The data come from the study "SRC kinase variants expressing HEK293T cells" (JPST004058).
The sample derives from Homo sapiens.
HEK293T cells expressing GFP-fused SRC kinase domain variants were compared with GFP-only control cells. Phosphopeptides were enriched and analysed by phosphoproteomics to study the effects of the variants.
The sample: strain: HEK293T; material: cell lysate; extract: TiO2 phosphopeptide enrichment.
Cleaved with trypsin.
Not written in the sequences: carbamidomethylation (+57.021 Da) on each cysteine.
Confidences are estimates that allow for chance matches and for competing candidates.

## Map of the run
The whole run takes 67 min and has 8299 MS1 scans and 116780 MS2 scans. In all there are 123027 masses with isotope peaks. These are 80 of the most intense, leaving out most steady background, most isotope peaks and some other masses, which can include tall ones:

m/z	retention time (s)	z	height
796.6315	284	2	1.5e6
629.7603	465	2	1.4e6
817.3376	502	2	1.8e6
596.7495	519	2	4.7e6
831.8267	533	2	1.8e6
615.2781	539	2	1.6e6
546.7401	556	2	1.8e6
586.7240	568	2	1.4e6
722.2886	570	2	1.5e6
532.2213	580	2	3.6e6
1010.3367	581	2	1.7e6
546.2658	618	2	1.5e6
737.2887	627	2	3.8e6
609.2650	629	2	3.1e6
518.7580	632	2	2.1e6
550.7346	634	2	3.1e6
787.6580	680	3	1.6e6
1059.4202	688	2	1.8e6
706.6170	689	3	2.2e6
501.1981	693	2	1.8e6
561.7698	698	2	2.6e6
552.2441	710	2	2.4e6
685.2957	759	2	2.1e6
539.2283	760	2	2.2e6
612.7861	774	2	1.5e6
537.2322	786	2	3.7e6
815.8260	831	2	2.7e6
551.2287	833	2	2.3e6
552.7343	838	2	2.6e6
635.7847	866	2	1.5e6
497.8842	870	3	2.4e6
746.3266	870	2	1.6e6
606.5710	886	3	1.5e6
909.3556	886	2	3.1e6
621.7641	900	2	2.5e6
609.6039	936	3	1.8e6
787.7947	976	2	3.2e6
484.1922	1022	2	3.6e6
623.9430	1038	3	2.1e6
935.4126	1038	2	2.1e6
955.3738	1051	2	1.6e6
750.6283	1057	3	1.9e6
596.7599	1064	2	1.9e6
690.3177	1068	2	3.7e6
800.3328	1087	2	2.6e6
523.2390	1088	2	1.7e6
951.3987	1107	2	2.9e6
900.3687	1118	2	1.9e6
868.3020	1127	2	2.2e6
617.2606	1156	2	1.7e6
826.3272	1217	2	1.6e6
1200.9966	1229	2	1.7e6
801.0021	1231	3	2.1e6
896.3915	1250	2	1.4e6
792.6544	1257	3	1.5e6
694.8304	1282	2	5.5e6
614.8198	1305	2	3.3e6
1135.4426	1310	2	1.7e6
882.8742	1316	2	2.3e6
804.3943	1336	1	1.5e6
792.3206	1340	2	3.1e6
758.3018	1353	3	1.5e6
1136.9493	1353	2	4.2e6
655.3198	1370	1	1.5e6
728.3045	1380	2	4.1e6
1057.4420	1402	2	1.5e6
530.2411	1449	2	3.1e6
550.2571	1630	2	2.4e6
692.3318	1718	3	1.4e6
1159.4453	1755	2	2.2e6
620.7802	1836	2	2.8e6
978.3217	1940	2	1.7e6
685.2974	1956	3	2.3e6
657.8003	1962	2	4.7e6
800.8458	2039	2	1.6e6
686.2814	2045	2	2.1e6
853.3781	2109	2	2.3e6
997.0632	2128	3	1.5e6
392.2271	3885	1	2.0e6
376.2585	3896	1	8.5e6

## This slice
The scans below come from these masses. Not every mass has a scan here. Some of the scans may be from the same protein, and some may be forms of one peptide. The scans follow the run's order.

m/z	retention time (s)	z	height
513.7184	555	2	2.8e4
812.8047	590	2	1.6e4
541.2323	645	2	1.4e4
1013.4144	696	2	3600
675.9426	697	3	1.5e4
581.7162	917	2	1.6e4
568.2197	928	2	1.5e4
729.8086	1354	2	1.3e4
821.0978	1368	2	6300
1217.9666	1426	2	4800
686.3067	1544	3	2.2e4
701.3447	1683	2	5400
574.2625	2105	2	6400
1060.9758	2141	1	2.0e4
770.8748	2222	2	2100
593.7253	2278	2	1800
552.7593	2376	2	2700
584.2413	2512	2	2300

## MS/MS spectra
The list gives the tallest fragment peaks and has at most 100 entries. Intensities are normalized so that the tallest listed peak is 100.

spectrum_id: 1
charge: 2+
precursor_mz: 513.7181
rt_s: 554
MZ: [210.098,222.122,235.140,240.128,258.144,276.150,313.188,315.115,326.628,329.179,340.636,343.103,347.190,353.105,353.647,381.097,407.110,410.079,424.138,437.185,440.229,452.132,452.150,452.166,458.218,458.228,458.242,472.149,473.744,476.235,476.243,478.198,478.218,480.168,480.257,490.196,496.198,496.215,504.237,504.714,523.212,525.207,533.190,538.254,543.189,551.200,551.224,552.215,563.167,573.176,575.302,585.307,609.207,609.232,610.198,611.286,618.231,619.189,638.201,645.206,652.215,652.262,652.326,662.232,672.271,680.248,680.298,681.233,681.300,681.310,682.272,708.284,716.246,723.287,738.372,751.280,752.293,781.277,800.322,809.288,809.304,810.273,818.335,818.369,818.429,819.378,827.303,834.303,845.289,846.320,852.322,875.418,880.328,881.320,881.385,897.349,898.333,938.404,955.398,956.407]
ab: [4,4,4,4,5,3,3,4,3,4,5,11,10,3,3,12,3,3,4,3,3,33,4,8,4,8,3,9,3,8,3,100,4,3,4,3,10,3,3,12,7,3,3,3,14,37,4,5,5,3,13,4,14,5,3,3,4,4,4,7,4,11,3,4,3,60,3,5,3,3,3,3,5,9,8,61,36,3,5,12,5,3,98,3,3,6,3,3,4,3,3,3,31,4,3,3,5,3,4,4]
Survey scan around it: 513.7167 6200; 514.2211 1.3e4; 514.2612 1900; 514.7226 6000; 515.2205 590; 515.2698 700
Likeliest peptide: AHY(+79.97)VEAEK
ID confidence: 0.99
Peak identities:
258.144: y2-18
276.150: y2
329.179: y3-18
343.103: internal Y(+79.97)V
347.190: y3
381.097: internal HY(+79.97)
424.138: a3
452.132: b3
458.228: y4-18
472.149: internal Y(+79.97)VE
476.235: y4
478.198: y7^2+
504.714: parent-18^2+
533.190: b4-18
551.200: b4
575.302: y5
609.207: internal HY(+79.97)VE
662.232: b5-18
680.248: b5
723.287: a6
751.280: b6
800.322: y6-18
818.335: y6
852.322: a7
880.328: b7
955.398: y7
956.407: y7 iso1

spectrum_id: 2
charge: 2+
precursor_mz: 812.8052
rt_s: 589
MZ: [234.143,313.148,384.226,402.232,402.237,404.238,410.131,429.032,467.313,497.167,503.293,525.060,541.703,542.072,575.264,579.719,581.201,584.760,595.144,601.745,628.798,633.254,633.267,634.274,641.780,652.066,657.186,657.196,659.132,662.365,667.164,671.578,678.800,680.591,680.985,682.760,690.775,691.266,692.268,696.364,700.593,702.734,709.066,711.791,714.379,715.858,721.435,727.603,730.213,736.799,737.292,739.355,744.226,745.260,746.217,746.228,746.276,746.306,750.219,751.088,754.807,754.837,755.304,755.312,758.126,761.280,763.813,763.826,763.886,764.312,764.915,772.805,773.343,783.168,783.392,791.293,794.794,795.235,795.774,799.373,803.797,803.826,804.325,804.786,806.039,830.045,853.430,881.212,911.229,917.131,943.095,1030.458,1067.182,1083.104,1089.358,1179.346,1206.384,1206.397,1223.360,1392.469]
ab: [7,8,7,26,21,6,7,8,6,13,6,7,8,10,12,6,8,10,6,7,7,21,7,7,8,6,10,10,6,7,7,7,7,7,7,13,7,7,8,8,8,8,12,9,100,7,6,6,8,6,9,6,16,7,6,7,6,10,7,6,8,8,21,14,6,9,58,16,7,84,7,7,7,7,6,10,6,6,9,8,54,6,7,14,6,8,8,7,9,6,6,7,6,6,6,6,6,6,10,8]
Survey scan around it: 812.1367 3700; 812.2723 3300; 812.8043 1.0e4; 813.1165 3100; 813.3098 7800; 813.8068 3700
Likeliest peptide: DEDHCSS(+79.97)PGGTPASK
ID confidence: 0.98
Peak identities:
234.143: y2
384.226: y4-18
402.237: y4
497.167: b4
633.254: y12^2+
641.780: y13-98^2+
657.196: b5
690.775: y13^2+
696.364: y8-18
714.379: y8
744.226: b6
746.276: y14-18^2+
763.813: parent-98^2+
764.312: parent-98^2+ iso1
783.392: y9-98
803.797: parent-18^2+
911.229: b7
1030.458: y11-98
1223.360: b11

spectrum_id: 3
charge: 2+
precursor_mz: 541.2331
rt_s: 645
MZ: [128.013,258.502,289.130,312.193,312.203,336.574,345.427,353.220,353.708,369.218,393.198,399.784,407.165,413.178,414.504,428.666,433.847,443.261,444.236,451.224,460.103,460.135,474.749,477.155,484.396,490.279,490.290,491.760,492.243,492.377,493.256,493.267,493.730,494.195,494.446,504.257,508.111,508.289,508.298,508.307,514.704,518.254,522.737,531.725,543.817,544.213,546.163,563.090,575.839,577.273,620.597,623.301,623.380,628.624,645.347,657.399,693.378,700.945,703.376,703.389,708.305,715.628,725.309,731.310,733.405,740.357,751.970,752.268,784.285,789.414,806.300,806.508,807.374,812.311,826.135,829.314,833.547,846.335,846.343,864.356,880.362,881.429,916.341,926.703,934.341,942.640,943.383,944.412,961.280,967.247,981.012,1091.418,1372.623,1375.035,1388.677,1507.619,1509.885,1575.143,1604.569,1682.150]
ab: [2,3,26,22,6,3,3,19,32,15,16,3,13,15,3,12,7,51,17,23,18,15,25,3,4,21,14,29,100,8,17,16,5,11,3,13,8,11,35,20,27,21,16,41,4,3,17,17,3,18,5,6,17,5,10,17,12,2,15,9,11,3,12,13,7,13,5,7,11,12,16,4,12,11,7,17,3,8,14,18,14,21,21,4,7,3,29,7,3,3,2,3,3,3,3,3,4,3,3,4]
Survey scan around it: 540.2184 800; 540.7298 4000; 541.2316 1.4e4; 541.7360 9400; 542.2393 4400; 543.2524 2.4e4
Likeliest peptide: no reliable match

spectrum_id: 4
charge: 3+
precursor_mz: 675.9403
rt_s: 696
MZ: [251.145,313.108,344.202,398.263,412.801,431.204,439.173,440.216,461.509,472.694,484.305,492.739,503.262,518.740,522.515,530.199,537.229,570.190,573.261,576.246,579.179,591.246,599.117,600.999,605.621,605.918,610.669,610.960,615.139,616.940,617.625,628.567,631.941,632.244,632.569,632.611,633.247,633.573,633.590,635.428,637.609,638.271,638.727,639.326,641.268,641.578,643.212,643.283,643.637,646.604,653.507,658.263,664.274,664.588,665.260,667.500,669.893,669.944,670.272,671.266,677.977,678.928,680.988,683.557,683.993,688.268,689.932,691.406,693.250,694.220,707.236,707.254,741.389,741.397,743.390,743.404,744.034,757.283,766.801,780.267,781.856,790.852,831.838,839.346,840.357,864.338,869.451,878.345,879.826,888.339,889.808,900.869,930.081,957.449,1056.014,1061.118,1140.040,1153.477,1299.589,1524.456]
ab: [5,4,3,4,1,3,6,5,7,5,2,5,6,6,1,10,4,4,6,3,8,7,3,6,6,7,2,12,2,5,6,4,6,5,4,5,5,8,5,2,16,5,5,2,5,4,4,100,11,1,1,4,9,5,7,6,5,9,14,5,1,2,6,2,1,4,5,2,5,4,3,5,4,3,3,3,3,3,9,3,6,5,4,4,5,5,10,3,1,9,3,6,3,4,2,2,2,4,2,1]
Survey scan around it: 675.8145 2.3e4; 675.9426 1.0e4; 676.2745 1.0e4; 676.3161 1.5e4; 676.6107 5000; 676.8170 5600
Likeliest peptide: LHGRS(+79.97)DES(+79.97)DQQESLHK
ID confidence: 0.90
Peak identities:
472.694: b8-98^2+
492.739: y8^2+
530.199: b9-98^2+
570.190: b9-18^2+
576.246: y9^2+
579.179: b9^2+
632.244: y10-17^2+
643.212: b10^2+
643.283: parent-98^3+
658.263: b11-98^2+
669.944: parent-18^3+
670.272: parent-17^3+
707.254: b11^2+
741.389: y6
839.346: y14-98^2+
869.451: y7
879.826: y14-17^2+
888.339: y14^2+

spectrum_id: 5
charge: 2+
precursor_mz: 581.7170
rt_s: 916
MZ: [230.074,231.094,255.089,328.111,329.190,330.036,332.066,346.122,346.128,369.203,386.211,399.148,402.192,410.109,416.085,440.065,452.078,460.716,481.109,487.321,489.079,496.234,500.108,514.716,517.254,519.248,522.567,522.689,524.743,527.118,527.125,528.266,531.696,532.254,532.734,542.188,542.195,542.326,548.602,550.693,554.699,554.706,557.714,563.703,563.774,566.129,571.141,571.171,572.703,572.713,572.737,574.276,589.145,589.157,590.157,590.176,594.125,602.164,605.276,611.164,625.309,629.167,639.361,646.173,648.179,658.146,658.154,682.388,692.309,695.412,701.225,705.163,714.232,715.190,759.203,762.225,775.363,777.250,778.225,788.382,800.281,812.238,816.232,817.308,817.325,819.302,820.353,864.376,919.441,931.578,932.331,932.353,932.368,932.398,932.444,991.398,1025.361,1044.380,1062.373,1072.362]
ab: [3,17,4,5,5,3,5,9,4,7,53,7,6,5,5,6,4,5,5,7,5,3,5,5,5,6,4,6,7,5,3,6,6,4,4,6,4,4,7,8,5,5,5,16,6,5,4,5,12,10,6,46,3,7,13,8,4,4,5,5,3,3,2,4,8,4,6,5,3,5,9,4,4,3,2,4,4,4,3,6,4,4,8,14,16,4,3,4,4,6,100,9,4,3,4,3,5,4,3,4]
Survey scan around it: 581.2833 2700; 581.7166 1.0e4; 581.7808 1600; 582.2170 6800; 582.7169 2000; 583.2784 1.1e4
Likeliest peptide: TEDY(+79.97)GMGPGR
ID confidence: 0.99
Peak identities:
231.094: b2
328.111: b3-18
329.190: y3
346.122: b3
386.211: y4
416.085: internal DY(+79.97)G
517.254: y5
532.734: parent-98^2+
571.141: b4-18
572.713: parent-18^2+
574.276: y6
589.157: b4
646.173: b5
759.203: b6-18
800.281: y7-17
816.232: b7-18
817.308: y7
932.331: y8

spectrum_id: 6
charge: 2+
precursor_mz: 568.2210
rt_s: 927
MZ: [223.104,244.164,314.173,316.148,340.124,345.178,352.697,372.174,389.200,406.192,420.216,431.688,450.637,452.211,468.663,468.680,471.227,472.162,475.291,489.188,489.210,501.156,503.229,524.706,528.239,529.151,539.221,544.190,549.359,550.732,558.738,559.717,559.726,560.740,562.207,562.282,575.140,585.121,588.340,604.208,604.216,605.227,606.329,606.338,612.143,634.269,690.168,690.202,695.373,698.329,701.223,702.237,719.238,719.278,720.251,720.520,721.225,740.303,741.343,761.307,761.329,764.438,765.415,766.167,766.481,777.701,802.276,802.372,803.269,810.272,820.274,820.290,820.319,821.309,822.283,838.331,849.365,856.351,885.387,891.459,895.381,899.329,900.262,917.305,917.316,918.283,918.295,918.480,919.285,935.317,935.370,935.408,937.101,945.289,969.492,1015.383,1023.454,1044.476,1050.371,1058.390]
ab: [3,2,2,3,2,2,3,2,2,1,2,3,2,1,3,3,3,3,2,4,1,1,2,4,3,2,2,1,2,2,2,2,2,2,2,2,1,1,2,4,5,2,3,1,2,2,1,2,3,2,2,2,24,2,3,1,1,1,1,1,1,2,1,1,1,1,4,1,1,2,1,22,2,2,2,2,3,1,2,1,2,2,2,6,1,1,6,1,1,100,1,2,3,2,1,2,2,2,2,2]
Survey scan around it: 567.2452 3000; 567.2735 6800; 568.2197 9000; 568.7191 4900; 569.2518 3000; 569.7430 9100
Likeliest peptide: SIDTDDY(+79.97)AR
ID confidence: 0.99
Peak identities:
316.148: b3
472.162: y3-17
489.188: y3
524.706: y8^2+
575.140: internal TDDY(+79.97)
604.216: y4
701.223: y5-18
719.238: y5
802.276: y6-18
803.269: y6-17
820.290: y6
917.305: y7-18
918.283: y7-17
919.285: y7-17 iso1
935.317: y7

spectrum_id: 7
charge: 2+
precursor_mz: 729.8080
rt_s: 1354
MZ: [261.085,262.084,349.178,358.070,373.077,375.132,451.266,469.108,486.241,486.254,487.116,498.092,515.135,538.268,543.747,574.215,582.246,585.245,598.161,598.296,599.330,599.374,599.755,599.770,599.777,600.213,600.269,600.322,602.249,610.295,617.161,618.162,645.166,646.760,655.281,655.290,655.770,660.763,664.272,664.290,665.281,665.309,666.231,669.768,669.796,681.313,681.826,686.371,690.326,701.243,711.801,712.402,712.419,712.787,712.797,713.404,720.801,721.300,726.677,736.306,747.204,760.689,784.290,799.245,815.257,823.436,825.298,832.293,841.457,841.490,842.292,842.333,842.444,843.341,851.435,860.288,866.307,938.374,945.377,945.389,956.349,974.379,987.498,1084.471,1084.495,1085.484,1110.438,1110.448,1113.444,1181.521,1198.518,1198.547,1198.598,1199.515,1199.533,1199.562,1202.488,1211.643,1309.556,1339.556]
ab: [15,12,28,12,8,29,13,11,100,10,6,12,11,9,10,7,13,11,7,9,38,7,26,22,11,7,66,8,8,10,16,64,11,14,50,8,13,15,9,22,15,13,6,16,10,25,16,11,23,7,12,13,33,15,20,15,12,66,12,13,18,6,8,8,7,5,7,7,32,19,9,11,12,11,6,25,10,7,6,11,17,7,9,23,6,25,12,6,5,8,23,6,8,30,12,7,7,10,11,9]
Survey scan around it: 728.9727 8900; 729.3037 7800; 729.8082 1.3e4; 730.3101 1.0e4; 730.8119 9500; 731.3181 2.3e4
Likeliest peptide: MENY(+79.97)ELIHSSR
ID confidence: 0.99
Peak identities:
349.178: y3
373.077: internal Y(+79.97)E
375.132: b3
451.266: internal LIHS
486.241: y4
599.330: y5
599.770: y9^2+
618.162: b4
655.281: y10-18^2+
655.770: y10-17^2+
664.290: y10^2+
712.402: y6
720.801: parent-18^2+
721.300: parent-17^2+
747.204: b5
823.436: y7-18
832.293: a6
841.457: y7
842.292: b6-18
860.288: b6
956.349: b7-17
1084.471: y8
1085.484: y8 iso1
1110.438: b8
1181.521: y9-17
1198.518: y9
1199.515: y9 iso1
1309.556: y10-18

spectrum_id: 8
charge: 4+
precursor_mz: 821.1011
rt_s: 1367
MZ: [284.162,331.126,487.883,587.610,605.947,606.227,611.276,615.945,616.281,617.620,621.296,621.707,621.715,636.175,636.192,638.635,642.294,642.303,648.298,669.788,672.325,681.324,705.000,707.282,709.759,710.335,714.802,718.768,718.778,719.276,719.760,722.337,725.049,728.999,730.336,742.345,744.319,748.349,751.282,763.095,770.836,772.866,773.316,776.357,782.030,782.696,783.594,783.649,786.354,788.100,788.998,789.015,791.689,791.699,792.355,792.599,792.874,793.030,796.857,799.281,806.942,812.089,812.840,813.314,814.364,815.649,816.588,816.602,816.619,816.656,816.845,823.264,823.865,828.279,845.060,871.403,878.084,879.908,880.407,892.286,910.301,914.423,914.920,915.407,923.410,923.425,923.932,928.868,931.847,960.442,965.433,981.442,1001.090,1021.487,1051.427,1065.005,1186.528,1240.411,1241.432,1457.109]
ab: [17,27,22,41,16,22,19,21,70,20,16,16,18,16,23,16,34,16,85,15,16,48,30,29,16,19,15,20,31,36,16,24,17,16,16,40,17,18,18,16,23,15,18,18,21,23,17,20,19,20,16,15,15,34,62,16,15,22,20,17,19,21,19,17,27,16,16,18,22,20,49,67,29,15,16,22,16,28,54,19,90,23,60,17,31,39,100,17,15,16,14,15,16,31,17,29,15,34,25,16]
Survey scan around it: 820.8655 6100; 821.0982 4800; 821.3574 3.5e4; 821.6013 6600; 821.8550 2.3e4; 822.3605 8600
Likeliest peptide: SPSPSSPAAVNHHSSSDISPVSNESTSS(+79.97)S(+79.97)PGK
ID confidence: 0.35
Runners-up: SPSPSSPAAVNHHSSSDISPVSNESTS(+79.97)SS(+79.97)PGK (prob. 0.25); SPSPSSPAAVNHHSSSDISPVSNEST(+79.97)SSS(+79.97)PGK (prob. 0.10); SPSPSSPAAVNHHSSSDISPVSNESTS(+79.97)S(+79.97)SPGK (prob. 0.10)
Peak identities for the first candidate:
284.162: y3-17
331.126: internal SNE
615.945: b19^3+
648.298: b20^3+
669.788: y13-98^2+
681.324: b21^3+
709.759: y13-18^2+
710.335: b22^3+
718.768: y13^2+
722.337: b15^2+
748.349: b23^3+
814.364: b17-18^2+
816.588: parent-18^4+
816.845: parent-17^4+
823.264: y7
871.403: b18-17^2+
879.908: b18^2+
880.407: b18^2+ iso1
892.286: y8-18
910.301: y8
914.423: b19-18^2+
914.920: b19-17^2+
923.425: b19^2+
1021.487: b21^2+
1065.005: b22^2+
1186.528: b24^2+
1240.411: y11
1457.109: y28^2+

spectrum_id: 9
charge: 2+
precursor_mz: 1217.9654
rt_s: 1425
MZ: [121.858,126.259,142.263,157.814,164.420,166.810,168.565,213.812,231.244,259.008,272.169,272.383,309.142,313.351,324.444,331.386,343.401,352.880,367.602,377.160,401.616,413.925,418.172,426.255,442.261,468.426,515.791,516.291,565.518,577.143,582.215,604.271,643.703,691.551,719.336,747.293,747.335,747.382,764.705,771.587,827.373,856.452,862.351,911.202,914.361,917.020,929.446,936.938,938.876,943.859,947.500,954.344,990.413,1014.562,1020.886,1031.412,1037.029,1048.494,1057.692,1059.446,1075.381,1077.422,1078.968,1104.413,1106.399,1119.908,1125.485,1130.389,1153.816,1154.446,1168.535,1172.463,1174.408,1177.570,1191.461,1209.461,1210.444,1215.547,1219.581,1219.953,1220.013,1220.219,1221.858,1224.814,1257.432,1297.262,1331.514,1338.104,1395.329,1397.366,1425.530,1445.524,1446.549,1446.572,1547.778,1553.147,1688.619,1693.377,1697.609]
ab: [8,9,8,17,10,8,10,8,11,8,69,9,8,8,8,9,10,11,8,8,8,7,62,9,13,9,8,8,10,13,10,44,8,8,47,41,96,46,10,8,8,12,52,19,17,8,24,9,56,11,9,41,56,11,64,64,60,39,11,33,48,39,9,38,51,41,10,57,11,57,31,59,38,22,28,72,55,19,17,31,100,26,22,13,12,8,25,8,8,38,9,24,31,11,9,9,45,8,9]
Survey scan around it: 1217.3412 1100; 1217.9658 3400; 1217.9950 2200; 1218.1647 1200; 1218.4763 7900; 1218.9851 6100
Likeliest peptide: VSVCAETY(+79.97)NPDEEEEDTDPR
ID confidence: 0.90
Peak identities:
272.169: y2
719.336: a7
747.335: b7
990.413: y8
1075.381: y17^2+
1104.413: b9
1209.461: parent-17^2+
1331.514: y11
1445.524: b12
1688.619: y13

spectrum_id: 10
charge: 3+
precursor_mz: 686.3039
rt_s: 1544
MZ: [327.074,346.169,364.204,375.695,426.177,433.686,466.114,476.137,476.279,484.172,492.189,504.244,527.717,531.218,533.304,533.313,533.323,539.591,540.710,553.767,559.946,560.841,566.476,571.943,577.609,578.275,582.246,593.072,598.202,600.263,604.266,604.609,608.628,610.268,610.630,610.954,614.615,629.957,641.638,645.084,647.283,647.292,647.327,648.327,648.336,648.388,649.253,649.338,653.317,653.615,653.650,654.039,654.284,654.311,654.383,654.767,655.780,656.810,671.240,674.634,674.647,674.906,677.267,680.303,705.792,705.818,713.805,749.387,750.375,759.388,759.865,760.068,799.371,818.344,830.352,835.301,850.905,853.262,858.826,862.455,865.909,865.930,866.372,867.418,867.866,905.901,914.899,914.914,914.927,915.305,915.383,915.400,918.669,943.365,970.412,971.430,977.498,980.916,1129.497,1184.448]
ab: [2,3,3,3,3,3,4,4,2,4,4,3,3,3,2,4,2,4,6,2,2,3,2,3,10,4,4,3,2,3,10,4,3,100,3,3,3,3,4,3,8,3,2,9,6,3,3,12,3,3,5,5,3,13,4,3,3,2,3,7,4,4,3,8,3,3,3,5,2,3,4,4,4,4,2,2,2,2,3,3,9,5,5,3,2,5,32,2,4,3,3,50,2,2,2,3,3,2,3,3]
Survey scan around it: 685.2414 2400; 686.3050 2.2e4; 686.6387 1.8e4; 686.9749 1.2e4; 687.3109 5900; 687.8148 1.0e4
Likeliest peptide: VEPPHSS(+79.97)HEDLTDGLSTR
ID confidence: 0.90
Runners-up: VEPPHS(+79.97)SHEDLTDGLSTR (prob. 0.05)
Peak identities for the first candidate:
346.169: y3-17
476.279: y4
533.304: y5
540.710: b9^2+
553.767: y10^2+
610.268: y16^3+
647.327: b6
648.327: y6
653.650: parent-98^3+
654.767: b11^2+
656.810: y12-98^2+
680.303: parent-18^3+
705.792: y12^2+
713.805: b13-98^2+
749.387: y7
862.455: y8
865.909: y16-98^2+
866.372: y15^2+
905.901: y16-18^2+
914.899: y16^2+
970.412: y17-18^2+
977.498: y9

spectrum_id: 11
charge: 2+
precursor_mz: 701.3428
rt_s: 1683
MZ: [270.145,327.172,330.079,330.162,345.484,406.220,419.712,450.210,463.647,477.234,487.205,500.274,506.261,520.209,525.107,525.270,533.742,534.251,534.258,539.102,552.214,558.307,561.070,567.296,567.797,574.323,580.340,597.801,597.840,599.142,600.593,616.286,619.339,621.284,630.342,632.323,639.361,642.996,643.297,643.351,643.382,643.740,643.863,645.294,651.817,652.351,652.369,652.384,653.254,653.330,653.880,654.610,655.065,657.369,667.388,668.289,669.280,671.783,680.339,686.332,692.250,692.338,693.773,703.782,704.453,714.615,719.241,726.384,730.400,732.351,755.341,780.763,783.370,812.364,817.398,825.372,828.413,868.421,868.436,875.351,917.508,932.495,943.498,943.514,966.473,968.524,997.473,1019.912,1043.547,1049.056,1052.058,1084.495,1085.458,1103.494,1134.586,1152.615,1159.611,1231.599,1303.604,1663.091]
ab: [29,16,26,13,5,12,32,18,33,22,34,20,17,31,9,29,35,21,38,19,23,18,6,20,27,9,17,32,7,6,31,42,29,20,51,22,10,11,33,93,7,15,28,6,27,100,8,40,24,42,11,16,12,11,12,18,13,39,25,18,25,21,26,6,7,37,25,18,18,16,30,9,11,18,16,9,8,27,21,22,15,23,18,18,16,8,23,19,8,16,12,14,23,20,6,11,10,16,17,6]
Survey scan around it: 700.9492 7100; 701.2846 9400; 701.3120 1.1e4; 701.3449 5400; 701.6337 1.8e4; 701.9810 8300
Likeliest peptide: VAFSEIT(+79.97)SPSKR
ID confidence: 0.60
Runners-up: VAFSEITS(+79.97)PSKR (prob. 0.25); VAFSEITSPS(+79.97)KR (prob. 0.10)
Peak identities for the first candidate:
477.234: internal FSEI
506.261: a5
533.742: y9-18^2+
534.251: y9-17^2+
534.258: b5
567.296: y10-98^2+
567.797: y10-98^2+ iso1
574.323: y5
616.286: y10^2+
643.297: y11-17^2+
651.817: y11^2+
652.351: parent-98^2+
657.369: y6-98
692.338: parent-18^2+
755.341: y6
817.398: b8-98
868.436: y7
997.473: y8
1084.495: y9

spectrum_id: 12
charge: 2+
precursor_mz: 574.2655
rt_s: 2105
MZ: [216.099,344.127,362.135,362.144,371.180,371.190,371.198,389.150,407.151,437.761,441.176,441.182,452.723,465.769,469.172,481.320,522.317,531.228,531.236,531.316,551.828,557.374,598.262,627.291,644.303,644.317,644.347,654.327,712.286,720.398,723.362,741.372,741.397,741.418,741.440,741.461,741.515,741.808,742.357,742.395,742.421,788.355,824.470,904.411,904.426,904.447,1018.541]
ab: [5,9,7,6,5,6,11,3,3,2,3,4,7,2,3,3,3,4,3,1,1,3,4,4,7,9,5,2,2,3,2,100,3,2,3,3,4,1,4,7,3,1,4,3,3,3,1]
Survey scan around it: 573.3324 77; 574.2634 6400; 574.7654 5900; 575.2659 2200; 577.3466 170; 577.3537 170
Likeliest peptide: ENYPLY(+79.97)IR
ID confidence: 0.98
Peak identities:
216.099: a2
371.190: y5^2+
389.150: b3-18
407.151: b3
452.723: y6^2+
531.236: y3
627.291: y4-17
644.317: y4
741.372: y5
904.426: y6

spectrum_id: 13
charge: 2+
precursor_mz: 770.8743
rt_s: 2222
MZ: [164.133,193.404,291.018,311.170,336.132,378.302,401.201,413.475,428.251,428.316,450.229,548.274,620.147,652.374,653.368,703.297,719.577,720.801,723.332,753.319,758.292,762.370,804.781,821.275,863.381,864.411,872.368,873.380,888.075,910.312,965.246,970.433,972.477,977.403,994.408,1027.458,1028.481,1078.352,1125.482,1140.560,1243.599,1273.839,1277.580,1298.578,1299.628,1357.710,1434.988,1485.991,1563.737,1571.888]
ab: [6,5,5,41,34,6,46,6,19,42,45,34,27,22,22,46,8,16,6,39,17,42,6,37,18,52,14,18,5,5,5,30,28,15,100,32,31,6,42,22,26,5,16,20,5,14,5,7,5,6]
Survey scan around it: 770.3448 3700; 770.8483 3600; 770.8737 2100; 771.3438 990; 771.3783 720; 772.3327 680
Likeliest peptide: IEGTLGVLY(+79.97)DQPR
ID confidence: 0.90
Peak identities:
401.201: b4
652.374: b7-18
758.292: y5
762.370: parent-17^2+
970.433: y7
1027.458: y8
1140.560: y9

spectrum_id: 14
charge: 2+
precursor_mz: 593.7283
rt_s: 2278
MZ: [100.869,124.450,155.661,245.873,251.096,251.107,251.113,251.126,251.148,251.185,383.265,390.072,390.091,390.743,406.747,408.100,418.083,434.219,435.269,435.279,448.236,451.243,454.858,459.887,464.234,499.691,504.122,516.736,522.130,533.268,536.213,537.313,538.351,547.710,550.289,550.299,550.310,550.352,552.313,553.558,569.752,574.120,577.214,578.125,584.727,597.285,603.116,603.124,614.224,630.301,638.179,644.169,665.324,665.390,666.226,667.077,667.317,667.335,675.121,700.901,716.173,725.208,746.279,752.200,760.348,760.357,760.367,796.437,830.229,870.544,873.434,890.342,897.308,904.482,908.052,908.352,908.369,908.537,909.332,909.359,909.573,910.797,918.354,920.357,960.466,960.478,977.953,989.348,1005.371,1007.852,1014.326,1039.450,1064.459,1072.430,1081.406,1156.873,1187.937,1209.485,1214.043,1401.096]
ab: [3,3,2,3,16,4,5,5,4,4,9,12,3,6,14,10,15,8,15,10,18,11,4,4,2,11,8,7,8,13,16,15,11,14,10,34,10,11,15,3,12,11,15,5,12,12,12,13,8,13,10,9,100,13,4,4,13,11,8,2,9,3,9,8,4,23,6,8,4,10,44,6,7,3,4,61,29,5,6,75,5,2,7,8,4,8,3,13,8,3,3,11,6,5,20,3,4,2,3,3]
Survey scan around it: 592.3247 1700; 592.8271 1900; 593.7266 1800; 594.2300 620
Likeliest peptide: DYY(+79.97)DDLFR
ID confidence: 0.99
Peak identities:
251.107: a2
435.269: y3
504.122: b3-18
522.130: b3
533.268: y4-17
536.213: y7^2+
550.299: y4
584.727: parent-18^2+
665.324: y5
890.342: y6-18
908.352: y6

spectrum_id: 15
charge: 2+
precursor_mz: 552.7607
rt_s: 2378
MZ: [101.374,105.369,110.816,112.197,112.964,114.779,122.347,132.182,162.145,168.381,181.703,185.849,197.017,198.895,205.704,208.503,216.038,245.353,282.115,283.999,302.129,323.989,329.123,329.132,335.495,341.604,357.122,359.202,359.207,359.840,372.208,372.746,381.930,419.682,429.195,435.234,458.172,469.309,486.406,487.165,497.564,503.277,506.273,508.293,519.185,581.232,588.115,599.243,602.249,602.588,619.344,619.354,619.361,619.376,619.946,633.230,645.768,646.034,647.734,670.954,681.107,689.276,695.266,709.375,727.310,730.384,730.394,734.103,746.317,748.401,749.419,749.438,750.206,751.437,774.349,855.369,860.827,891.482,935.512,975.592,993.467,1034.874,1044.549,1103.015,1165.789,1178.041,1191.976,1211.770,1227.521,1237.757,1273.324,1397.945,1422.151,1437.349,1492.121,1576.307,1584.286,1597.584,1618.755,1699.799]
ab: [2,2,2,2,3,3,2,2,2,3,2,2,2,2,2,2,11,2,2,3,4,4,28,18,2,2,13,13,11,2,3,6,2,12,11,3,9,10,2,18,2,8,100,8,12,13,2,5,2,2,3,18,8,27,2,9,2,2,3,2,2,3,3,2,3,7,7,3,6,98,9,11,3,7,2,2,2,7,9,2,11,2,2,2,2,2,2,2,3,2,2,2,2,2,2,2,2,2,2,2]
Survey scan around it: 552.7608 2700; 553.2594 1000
Likeliest peptide: Y(+79.97)IEIFPSR
ID confidence: 0.99
Peak identities:
216.038: a1
329.123: a2
357.122: b2
359.202: y3
458.172: a3
506.273: y4
581.232: b4-18
599.243: b4
619.354: y5
730.384: y6-18
746.317: b5
748.401: y6

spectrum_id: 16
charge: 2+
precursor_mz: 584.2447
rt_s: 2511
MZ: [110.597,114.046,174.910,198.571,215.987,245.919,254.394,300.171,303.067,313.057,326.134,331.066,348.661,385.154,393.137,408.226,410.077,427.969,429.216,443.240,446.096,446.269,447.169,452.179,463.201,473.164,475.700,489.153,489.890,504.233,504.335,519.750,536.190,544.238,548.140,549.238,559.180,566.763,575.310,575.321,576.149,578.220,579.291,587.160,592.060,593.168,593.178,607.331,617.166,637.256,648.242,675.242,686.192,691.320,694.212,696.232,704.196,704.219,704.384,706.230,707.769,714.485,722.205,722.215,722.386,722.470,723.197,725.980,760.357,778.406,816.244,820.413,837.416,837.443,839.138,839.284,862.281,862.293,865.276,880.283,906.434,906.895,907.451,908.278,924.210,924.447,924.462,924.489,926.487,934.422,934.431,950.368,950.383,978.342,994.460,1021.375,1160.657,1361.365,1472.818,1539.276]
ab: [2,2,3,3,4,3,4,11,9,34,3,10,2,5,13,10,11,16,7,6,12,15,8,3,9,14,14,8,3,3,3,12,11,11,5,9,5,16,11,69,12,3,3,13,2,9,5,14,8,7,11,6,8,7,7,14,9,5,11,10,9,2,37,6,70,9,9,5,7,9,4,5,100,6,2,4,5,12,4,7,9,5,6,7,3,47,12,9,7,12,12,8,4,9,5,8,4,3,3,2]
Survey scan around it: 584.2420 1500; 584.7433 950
Likeliest peptide: Y(+79.97)SDFEWLK
ID confidence: 0.99
Peak identities:
300.171: internal WL
313.057: b2-18
331.066: b2
429.216: internal EWL
446.096: b3
446.269: y3
463.201: internal FEW
575.321: y4
593.168: b4
694.212: a5
704.196: b5-18
704.384: y5-18
722.205: b5
722.386: y5
837.416: y6
906.434: y7-18
908.278: b6
924.447: y7
1021.375: b7

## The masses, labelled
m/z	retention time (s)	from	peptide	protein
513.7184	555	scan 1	AHY(+79.97)VEAEK	SIX1
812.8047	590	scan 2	DEDHCSS(+79.97)PGGTPASK	HERC2 (or a close relative)
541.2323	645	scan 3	no label	-
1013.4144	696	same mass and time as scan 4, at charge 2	LHGRS(+79.97)DES(+79.97)DQQESLHK	EIF2B2
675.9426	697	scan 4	LHGRS(+79.97)DES(+79.97)DQQESLHK	EIF2B2
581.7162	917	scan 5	TEDY(+79.97)GMGPGR	MED12
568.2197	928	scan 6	SIDTDDY(+79.97)AR	HERC2
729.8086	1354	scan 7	MENY(+79.97)ELIHSSR	NISCH
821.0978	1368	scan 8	SPSPSSPAAVNHHSSSDISPVSNESTSS(+79.97)S(+79.97)PGK (only a guess)	PEX14, if the peptide is right
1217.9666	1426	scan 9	VSVCAETY(+79.97)NPDEEEEDTDPR	PRKAR2A
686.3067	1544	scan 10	VEPPHSS(+79.97)HEDLTDGLSTR (site uncertain)	TMEM94
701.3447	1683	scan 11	VAFSEIT(+79.97)SPSKR (site uncertain)	ORC1
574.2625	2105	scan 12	ENYPLY(+79.97)IR	TRAPPC2L
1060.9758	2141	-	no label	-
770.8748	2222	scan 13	IEGTLGVLY(+79.97)DQPR	MED12
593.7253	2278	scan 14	DYY(+79.97)DDLFR	RLF
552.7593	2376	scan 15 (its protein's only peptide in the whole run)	Y(+79.97)IEIFPSR	GRSF1 (rests on one peptide)
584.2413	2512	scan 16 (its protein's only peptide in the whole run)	Y(+79.97)SDFEWLK	SNX12 (rests on one peptide)

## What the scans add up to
- Scans 2 and 6: 2 peptides of E3 ubiquitin-protein ligase HERC2 (HERC2, O95714). These scans cover residues 1360-1374 and 4790-4798 of its 4834 residues. 1 of the peptides could also come from a close relative.
- Scans 5 and 13: 2 peptides of Mediator of RNA polymerase II transcription subunit 12 (MED12, Q93074). These scans cover residues 718-730 and 1799-1808 of its 2177 residues.